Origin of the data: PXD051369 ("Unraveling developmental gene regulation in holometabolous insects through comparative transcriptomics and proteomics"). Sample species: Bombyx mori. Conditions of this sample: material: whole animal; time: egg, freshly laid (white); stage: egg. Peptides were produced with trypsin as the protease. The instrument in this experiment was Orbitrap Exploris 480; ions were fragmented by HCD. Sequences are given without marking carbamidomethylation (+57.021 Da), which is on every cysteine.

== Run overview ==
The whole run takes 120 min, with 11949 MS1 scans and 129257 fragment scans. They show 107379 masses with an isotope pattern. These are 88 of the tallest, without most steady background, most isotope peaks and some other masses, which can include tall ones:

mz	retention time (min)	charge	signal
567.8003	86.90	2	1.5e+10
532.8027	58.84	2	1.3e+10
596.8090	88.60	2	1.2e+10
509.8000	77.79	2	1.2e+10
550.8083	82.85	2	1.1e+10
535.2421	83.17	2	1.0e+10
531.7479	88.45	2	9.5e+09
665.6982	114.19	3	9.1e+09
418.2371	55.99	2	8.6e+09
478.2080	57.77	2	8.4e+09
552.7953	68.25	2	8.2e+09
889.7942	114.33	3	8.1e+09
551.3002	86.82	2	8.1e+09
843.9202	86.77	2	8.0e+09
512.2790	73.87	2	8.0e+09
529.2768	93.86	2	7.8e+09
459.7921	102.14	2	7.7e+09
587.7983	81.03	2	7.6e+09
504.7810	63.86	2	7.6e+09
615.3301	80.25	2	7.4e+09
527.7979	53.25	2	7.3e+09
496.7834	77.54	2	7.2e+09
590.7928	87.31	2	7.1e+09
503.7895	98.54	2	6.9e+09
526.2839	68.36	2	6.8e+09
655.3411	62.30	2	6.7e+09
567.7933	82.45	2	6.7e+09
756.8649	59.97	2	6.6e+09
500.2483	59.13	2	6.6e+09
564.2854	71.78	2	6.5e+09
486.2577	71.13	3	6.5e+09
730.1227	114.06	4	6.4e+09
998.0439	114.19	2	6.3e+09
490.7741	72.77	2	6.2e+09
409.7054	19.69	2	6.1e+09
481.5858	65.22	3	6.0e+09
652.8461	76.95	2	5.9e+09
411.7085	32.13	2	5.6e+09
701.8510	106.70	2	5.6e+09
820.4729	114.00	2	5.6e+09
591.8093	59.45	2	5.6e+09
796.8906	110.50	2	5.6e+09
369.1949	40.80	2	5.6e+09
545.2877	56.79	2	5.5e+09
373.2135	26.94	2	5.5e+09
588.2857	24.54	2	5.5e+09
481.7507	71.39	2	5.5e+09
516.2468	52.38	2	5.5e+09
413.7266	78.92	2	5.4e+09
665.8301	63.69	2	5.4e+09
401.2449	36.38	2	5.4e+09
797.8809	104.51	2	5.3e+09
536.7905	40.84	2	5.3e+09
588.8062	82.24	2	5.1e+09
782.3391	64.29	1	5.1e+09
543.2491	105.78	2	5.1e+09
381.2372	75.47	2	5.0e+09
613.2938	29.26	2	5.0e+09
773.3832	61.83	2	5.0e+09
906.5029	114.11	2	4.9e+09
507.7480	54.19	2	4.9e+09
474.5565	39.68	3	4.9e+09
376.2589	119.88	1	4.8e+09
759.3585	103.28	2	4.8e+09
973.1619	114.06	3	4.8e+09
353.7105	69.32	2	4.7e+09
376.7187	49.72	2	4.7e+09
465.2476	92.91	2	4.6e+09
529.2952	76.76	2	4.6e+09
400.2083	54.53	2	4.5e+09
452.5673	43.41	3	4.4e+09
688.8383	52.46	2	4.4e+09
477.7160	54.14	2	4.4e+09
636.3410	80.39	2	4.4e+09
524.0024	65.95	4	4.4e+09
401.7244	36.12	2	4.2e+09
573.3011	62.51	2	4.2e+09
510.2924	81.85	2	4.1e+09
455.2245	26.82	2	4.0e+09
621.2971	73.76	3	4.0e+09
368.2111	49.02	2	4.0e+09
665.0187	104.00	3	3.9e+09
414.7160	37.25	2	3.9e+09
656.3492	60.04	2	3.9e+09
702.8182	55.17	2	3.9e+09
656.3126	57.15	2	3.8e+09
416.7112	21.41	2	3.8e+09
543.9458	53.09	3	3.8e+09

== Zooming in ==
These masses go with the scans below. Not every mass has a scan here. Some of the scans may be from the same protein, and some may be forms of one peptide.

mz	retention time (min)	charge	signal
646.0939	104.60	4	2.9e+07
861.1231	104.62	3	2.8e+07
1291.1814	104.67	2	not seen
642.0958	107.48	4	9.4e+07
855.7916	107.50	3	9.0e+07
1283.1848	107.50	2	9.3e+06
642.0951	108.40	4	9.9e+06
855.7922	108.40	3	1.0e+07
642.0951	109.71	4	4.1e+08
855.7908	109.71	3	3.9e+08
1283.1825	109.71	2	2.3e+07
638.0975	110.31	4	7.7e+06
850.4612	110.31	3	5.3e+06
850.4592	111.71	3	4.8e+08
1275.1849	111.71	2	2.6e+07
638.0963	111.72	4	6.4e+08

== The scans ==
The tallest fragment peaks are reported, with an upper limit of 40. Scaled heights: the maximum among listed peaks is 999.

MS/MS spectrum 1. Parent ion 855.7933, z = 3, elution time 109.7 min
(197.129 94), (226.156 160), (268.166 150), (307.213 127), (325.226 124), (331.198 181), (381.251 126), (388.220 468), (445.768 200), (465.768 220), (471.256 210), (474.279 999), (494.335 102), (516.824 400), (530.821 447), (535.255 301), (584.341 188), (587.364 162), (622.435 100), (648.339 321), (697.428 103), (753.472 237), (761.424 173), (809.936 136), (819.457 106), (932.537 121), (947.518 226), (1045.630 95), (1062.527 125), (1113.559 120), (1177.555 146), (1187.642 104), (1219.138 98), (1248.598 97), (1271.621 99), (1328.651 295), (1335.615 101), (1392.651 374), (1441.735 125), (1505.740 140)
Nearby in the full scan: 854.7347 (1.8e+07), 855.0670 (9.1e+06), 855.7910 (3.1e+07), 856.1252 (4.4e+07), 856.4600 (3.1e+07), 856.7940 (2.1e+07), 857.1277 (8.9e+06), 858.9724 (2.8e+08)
Putative IDs: {"KPVALLMHGLLGSADDWLLM[Oxidation]GPSK": "99%"}
Annotation: 197.129 is internal PV, 226.156 is b2, 268.166 is internal PVA, 307.213 is b3-H2O, 325.226 is b3, 331.198 is y3, 381.251 is internal PVAL, 388.220 is y4, 445.768 is b8 2+, 465.768 is b9-NH3 2+, 471.256 is y5-CH4SO, 474.279 is b9 2+, 494.335 is internal PVALL, 530.821 is b10 2+, 535.255 is y5, 584.341 is y6-CH4SO, 587.364 is b11 2+, 622.435 is b6, 648.339 is y6, 697.428 is y7-CH4SO, 753.472 is b7, 761.424 is y7, 809.936 is b16 2+, 1062.527 is y9, 1113.559 is y10-CH4SO, 1177.555 is y10, 1219.138 is y23 2+, 1248.598 is y11, 1271.621 is y12-CH4SO, 1328.651 is y13-CH4SO, 1392.651 is y13, 1441.735 is y14-CH4SO, 1505.740 is y14

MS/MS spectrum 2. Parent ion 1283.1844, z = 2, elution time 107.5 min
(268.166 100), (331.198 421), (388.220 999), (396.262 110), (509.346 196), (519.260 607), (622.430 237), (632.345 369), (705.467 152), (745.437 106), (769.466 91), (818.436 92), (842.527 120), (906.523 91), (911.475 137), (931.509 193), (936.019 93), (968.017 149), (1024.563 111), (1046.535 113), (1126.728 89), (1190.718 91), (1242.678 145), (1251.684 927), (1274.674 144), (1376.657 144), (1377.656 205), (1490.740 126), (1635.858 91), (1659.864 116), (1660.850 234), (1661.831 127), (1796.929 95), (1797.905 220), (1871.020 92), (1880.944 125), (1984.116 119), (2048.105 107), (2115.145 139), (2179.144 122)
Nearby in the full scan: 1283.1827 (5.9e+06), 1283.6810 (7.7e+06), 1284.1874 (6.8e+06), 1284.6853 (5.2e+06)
Same neutral mass as scan 1, in a different charge state, but 2 min earlier. A modification may sit on another residue here, which would move the fragments between the two sites. Recurring here: that scan's b6, y3 and y4.
Putative IDs: {"KPVALLM[Oxidation]HGLLGSADDWLLMGPSK": "99%"}
Annotation: 268.166 is internal PVA, 331.198 is y3, 388.220 is y4, 396.262 is b4, 509.346 is b5, 519.260 is y5, 622.430 is b6, 632.345 is y6, 705.467 is b7-CH4SO, 769.466 is b7, 842.527 is b8-CH4SO, 906.523 is b8, 931.509 is y8, 1046.535 is y9, 1274.674 is parent-NH3 2+, 1376.657 is y13, 1377.656 is y13 13C

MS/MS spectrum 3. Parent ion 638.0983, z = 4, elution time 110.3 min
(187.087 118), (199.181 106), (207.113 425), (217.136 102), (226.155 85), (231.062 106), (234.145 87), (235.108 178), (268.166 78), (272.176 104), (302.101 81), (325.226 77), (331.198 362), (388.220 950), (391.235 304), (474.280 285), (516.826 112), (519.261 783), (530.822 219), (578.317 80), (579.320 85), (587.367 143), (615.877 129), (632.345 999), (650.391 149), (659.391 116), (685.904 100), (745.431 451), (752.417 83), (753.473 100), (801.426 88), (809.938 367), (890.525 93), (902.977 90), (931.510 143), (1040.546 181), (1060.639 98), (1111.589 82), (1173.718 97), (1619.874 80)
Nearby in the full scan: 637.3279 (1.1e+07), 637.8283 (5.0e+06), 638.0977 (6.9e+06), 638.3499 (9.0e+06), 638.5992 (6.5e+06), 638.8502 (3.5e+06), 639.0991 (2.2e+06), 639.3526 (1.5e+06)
Against scan 2, the neutral mass is about 15.99 Da lighter. The peaks in common include scan 2's y3, y4, y5, y6 and y8. Moved by the same mass: scan 2's b7 to 753.473, b8 to 890.525.
Putative IDs: {"KPVALLMHGLLGSADDWLLMGPSK": "99%"}
Annotation: 226.155 is b2, 231.062 is internal DD, 234.145 is y2, 268.166 is internal PVA, 302.101 is internal ADD, 325.226 is b3, 331.198 is y3, 388.220 is y4, 474.280 is b9 2+, 519.261 is y5, 530.822 is b10 2+, 587.367 is b11 2+, 615.877 is b12 2+, 632.345 is y6, 650.391 is b13-H2O 2+, 659.391 is b13 2+, 685.904 is b14-H2O 2+, 745.431 is y7, 752.417 is b15 2+, 753.473 is b7, 801.426 is b16-NH3 2+, 809.938 is b16 2+, 890.525 is b8, 902.977 is b17 2+, 931.510 is y8, 1060.639 is b10, 1173.718 is b11

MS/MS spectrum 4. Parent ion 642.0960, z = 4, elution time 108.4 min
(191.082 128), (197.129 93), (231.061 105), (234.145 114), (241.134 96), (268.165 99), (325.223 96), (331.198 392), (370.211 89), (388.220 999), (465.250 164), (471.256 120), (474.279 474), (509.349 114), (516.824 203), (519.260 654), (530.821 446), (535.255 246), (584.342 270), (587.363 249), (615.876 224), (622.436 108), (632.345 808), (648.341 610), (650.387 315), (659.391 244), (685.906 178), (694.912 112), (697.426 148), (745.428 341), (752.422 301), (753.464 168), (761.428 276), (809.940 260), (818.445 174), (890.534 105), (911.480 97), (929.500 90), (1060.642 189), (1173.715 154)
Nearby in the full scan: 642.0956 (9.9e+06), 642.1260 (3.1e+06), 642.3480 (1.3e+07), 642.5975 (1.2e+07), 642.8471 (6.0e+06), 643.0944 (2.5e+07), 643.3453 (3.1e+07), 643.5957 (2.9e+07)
The same neutral mass as scan 2, in a different charge state. A modification may sit on another residue here, which would move the fragments between the two sites. The peaks in common include that scan's b5, b6, y3 and y4.
Putative IDs: {"KPVALLMHGLLGSADDWLLM[Oxidation]GPSK": "95%"}
Annotation: 197.129 is internal PV, 231.061 is internal DD, 234.145 is y2, 268.165 is internal PVA, 325.223 is b3, 331.198 is y3, 370.211 is y4-H2O, 388.220 is y4, 465.250 is y8-H2O 2+, 471.256 is y5-CH4SO, 474.279 is b9 2+, 509.349 is b5, 530.821 is b10 2+, 535.255 is y5, 584.342 is y6-CH4SO, 587.363 is b11 2+, 615.876 is b12 2+, 622.436 is b6, 648.341 is y6, 650.387 is b13-H2O 2+, 659.391 is b13 2+, 685.906 is b14-H2O 2+, 694.912 is b14 2+, 697.426 is y7-CH4SO, 752.422 is b15 2+, 753.464 is b7, 761.428 is y7, 809.940 is b16 2+, 890.534 is b8, 929.500 is y8-H2O, 1060.642 is b10, 1173.715 is b11

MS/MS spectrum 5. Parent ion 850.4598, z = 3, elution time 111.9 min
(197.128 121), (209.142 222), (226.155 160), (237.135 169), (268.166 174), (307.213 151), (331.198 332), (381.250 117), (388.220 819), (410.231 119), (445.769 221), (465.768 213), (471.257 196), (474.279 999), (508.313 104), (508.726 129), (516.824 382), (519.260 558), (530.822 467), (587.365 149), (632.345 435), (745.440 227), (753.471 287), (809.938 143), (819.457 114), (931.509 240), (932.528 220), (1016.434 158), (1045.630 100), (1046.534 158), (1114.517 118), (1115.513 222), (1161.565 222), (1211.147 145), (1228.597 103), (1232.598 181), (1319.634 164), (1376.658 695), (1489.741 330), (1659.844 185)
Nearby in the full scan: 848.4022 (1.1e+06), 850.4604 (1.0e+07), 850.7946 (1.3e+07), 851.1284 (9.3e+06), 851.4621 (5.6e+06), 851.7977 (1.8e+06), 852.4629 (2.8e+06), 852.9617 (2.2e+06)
The same neutral mass as scan 3, in a different charge state, but 2 min later. Shared peaks include scan 3's b10 2+, b11 2+, b16 2+, y3, y4, y5, y6 and y8.
Putative IDs: {"KPVALLMHGLLGSADDWLLMGPSK": "99%"}
Annotation: 197.128 is internal PV, 226.155 is b2, 268.166 is internal PVA, 307.213 is b3-H2O, 331.198 is y3, 381.250 is internal PVAL, 388.220 is y4, 445.769 is b8 2+, 465.768 is b9-NH3 2+, 474.279 is b9 2+, 519.260 is y5, 530.822 is b10 2+, 587.365 is b11 2+, 632.345 is y6, 753.471 is b7, 809.938 is b16 2+, 931.509 is y8, 1046.534 is y9, 1161.565 is y10, 1211.147 is y23 2+, 1232.598 is y11, 1319.634 is y12, 1376.658 is y13, 1489.741 is y14, 1659.844 is y16

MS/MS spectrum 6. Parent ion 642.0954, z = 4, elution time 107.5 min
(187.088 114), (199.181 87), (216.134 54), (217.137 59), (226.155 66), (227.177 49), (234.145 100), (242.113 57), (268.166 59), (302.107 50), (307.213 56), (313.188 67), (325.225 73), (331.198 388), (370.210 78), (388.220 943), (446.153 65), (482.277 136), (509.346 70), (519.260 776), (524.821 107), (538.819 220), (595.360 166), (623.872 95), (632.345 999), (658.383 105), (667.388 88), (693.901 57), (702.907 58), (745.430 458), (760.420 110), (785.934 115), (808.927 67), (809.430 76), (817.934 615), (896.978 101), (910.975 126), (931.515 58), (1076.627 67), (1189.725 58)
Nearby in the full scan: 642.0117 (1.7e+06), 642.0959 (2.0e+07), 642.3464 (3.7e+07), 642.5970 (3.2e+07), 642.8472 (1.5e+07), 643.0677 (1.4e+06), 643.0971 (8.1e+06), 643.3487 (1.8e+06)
Same neutral mass as scan 2, at another charge and at about the same time. Recurring here: scan 2's b5, y3, y4, y5, y6 and y8.
Putative IDs: {"KPVALLM[Oxidation]HGLLGSADDWLLMGPSK": "99%"}
Annotation: 199.181 is internal LL-CO, 216.134 is y2-H2O, 226.155 is b2, 227.177 is internal LL, 234.145 is y2, 242.113 is internal GPS, 268.166 is internal PVA, 307.213 is b3-H2O, 313.188 is y3-H2O, 325.225 is b3, 331.198 is y3, 370.210 is y4-H2O, 388.220 is y4, 482.277 is b9 2+, 509.346 is b5, 519.260 is y5, 538.819 is b10 2+, 595.360 is b11 2+, 623.872 is b12 2+, 632.345 is y6, 658.383 is b13-H2O 2+, 667.388 is b13 2+, 693.901 is b14-H2O 2+, 702.907 is b14 2+, 745.430 is y7, 760.420 is b15 2+, 808.927 is b16-H2O 2+, 809.430 is b16-H2O 2+ 13C, 817.934 is b16 2+, 910.975 is b17 2+, 931.515 is y8, 1076.627 is b10, 1189.725 is b11

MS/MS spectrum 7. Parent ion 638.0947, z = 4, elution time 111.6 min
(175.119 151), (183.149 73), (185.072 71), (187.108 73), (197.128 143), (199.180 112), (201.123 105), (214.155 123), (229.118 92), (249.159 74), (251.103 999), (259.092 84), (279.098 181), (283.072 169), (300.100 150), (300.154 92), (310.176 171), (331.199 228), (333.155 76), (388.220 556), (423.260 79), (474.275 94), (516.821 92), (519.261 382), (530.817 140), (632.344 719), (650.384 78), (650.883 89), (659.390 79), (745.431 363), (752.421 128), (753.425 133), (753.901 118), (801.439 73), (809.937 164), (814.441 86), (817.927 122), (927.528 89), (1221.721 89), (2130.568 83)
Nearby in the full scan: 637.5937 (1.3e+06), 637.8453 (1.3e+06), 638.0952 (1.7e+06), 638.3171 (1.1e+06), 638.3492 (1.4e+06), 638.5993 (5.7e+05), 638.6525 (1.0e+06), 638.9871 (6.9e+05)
The same neutral mass as scan 5, at another charge and at about the same time. Recurring here: that scan's b9 2+, b10 2+, b16 2+, y3, y4, y5 and y6.
Putative IDs: {"KPVALLMHGLLGSADDWLLMGPSK": "90%"}
Annotation: 197.128 is internal PV, 331.199 is y3, 388.220 is y4, 474.275 is b9 2+, 519.261 is y5, 530.817 is b10 2+, 632.344 is y6, 650.384 is b13-H2O 2+, 650.883 is b13-NH3 2+, 659.390 is b13 2+, 745.431 is y7, 752.421 is b15 2+, 809.937 is b16 2+

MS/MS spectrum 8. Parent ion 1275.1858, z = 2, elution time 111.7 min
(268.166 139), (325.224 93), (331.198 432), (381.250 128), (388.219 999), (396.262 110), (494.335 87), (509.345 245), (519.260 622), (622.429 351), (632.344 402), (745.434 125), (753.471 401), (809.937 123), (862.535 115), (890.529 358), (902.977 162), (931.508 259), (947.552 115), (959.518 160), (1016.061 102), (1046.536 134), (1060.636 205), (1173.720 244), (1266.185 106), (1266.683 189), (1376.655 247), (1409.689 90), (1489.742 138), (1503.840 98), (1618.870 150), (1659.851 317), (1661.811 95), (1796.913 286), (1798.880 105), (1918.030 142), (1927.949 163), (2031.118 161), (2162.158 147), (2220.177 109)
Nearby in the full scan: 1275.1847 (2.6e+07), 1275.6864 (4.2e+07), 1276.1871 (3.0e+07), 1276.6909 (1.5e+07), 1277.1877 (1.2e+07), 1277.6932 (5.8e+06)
The same neutral mass as scan 5, in a different charge state and at about the same time. The peaks in common include that scan's y4, y5, y6, y8, y9, y13, y14 and y16.
Putative IDs: {"KPVALLMHGLLGSADDWLLMGPSK": "99%"}
Annotation: 268.166 is internal PVA, 325.224 is b3, 331.198 is y3, 381.250 is internal PVAL, 388.219 is y4, 396.262 is b4, 494.335 is internal PVALL, 509.345 is b5, 519.260 is y5, 622.429 is b6, 632.344 is y6, 745.434 is y7, 753.471 is b7, 809.937 is b16 2+, 862.535 is a8, 890.529 is b8, 902.977 is b17 2+, 931.508 is y8, 947.552 is b9, 959.518 is b18 2+, 1016.061 is b19 2+, 1046.536 is y9, 1060.636 is b10, 1173.720 is b11, 1266.185 is parent-H2O 2+, 1266.683 is parent-NH3 2+, 1376.655 is y13, 1489.742 is y14, 1503.840 is b15, 1618.870 is b16, 1659.851 is y16, 1796.913 is y17, 1918.030 is b18, 1927.949 is y18, 2031.118 is b19, 2162.158 is b20

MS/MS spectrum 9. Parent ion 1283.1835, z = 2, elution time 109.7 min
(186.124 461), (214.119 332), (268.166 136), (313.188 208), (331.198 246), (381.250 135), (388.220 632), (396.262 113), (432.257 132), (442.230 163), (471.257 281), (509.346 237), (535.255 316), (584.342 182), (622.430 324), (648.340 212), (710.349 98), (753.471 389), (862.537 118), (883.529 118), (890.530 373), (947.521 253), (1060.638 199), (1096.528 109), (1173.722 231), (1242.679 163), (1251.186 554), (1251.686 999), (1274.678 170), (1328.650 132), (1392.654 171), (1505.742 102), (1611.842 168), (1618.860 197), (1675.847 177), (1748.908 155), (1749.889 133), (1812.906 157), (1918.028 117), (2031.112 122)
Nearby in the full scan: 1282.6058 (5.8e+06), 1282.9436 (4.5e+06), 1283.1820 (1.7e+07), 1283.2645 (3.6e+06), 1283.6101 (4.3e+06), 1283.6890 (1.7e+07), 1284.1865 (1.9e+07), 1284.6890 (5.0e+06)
Same neutral mass as scan 6, at another charge, but 2 min later. A modification may sit on another residue here, which would move the fragments between the two sites. The peaks in common include scan 6's b5, y3 and y4.
Putative IDs: {"KPVALLMHGLLGSADDWLLM[Oxidation]GPSK": "99%"}
Annotation: 268.166 is internal PVA, 313.188 is y3-H2O, 331.198 is y3, 381.250 is internal PVAL, 388.220 is y4, 396.262 is b4, 471.257 is y5-CH4SO, 509.346 is b5, 535.255 is y5, 584.342 is y6-CH4SO, 622.430 is b6, 648.340 is y6, 753.471 is b7, 862.537 is a8, 890.530 is b8, 1060.638 is b10, 1173.722 is b11, 1251.186 is parent-CH4SO 2+, 1251.686 is parent-CH4SO 2+ 13C, 1274.678 is parent-NH3 2+, 1328.650 is y13-CH4SO, 1392.654 is y13, 1505.742 is y14, 1611.842 is y16-CH4SO, 1618.860 is b16, 1675.847 is y16, 1748.908 is y17-CH4SO, 1812.906 is y17, 1918.028 is b18, 2031.112 is b19

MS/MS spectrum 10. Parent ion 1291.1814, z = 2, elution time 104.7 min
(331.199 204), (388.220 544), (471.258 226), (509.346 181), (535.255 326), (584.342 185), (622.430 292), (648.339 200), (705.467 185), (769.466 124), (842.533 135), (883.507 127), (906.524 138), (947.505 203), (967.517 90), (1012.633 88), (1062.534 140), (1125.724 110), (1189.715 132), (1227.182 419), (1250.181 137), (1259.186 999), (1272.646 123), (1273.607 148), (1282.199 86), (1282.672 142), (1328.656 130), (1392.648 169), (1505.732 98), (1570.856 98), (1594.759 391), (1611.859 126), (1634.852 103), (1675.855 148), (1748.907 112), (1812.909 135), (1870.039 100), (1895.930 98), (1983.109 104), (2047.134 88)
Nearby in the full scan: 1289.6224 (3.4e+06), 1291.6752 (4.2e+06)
Relative to scan 1, this peptide measures about 15.99 Da heavier. The peaks in common include that scan's b6, y3, y4, y5, y6, y9, y13 and y14. Shifted by that mass: that scan's b7 to 769.466.
Putative IDs: {"KPVALLM[Oxidation]HGLLGSADDWLLM[Oxidation]GPSK": "99%"}
Annotation: 331.199 is y3, 388.220 is y4, 471.258 is y5-CH4SO, 509.346 is b5, 535.255 is y5, 584.342 is y6-CH4SO, 622.430 is b6, 648.339 is y6, 705.467 is b7-CH4SO, 769.466 is b7, 883.507 is y8-CH4SO, 906.524 is b8, 947.505 is y8, 967.517 is b18 2+, 1012.633 is b10-CH4SO, 1062.534 is y9, 1125.724 is b11-CH4SO, 1189.715 is b11, 1259.186 is parent-CH4SO 2+, 1282.672 is parent-NH3 2+, 1328.656 is y13-CH4SO, 1392.648 is y13, 1505.732 is y14, 1570.856 is b16-CH4SO, 1634.852 is b16, 1748.907 is y17-CH4SO, 1812.909 is y17, 1895.930 is y18-CH4SO, 1983.109 is b19-CH4SO

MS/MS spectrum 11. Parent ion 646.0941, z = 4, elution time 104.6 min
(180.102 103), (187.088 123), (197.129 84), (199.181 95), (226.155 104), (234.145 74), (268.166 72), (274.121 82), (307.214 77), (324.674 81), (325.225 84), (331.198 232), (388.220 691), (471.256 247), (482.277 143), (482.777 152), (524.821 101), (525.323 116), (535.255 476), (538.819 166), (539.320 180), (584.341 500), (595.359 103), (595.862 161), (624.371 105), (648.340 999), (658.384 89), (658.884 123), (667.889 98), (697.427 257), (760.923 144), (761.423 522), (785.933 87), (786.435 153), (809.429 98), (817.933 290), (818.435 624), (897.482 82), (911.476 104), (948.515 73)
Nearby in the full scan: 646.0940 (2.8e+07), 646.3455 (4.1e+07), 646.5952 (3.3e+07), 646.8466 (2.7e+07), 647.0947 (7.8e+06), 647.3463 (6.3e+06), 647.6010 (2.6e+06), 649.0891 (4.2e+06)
The same neutral mass as scan 10, in a different charge state and at about the same time. The peaks in common include scan 10's y3, y4, y5 and y6.
Putative IDs: {"KPVALLM[Oxidation]HGLLGSADDWLLM[Oxidation]GPSK": "99%"}
Annotation: 197.129 is internal PV, 226.155 is b2, 234.145 is y2, 268.166 is internal PVA, 307.214 is b3-H2O, 324.674 is y6 2+, 325.225 is b3, 331.198 is y3, 388.220 is y4, 471.256 is y5-CH4SO, 482.277 is b9 2+, 482.777 is b9 2+ 13C, 535.255 is y5, 538.819 is b10 2+, 539.320 is b10 2+ 13C, 584.341 is y6-CH4SO, 595.359 is b11 2+, 648.340 is y6, 658.384 is b13-H2O 2+, 658.884 is b13-H2O 2+ 13C, 697.427 is y7-CH4SO, 761.423 is y7, 817.933 is b16 2+

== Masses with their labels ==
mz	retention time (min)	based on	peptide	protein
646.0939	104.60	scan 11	KPVALLM[Oxidation]HGLLGSADDWLLM[Oxidation]GPSK	Egg-specific protein (Q17219)
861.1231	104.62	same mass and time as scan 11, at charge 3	KPVALLM[Oxidation]HGLLGSADDWLLM[Oxidation]GPSK	Egg-specific protein (Q17219)
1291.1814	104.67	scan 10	KPVALLM[Oxidation]HGLLGSADDWLLM[Oxidation]GPSK	Egg-specific protein (Q17219)
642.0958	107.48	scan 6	KPVALLM[Oxidation]HGLLGSADDWLLMGPSK	Egg-specific protein (Q17219)
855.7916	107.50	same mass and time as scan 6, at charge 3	KPVALLM[Oxidation]HGLLGSADDWLLMGPSK	Egg-specific protein (Q17219)
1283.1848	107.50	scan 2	KPVALLM[Oxidation]HGLLGSADDWLLMGPSK	Egg-specific protein (Q17219)
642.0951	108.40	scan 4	KPVALLMHGLLGSADDWLLM[Oxidation]GPSK	Egg-specific protein (Q17219)
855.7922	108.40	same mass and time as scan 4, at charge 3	KPVALLMHGLLGSADDWLLM[Oxidation]GPSK	Egg-specific protein (Q17219)
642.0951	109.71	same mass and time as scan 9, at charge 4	KPVALLMHGLLGSADDWLLM[Oxidation]GPSK	Egg-specific protein (Q17219)
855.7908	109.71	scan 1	KPVALLMHGLLGSADDWLLM[Oxidation]GPSK	Egg-specific protein (Q17219)
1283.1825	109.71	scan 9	KPVALLMHGLLGSADDWLLM[Oxidation]GPSK	Egg-specific protein (Q17219)
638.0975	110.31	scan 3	KPVALLMHGLLGSADDWLLMGPSK	Egg-specific protein (Q17219)
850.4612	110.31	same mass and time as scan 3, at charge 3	KPVALLMHGLLGSADDWLLMGPSK	Egg-specific protein (Q17219)
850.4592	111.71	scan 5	KPVALLMHGLLGSADDWLLMGPSK	Egg-specific protein (Q17219)
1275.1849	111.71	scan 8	KPVALLMHGLLGSADDWLLMGPSK	Egg-specific protein (Q17219)
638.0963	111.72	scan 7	KPVALLMHGLLGSADDWLLMGPSK	Egg-specific protein (Q17219)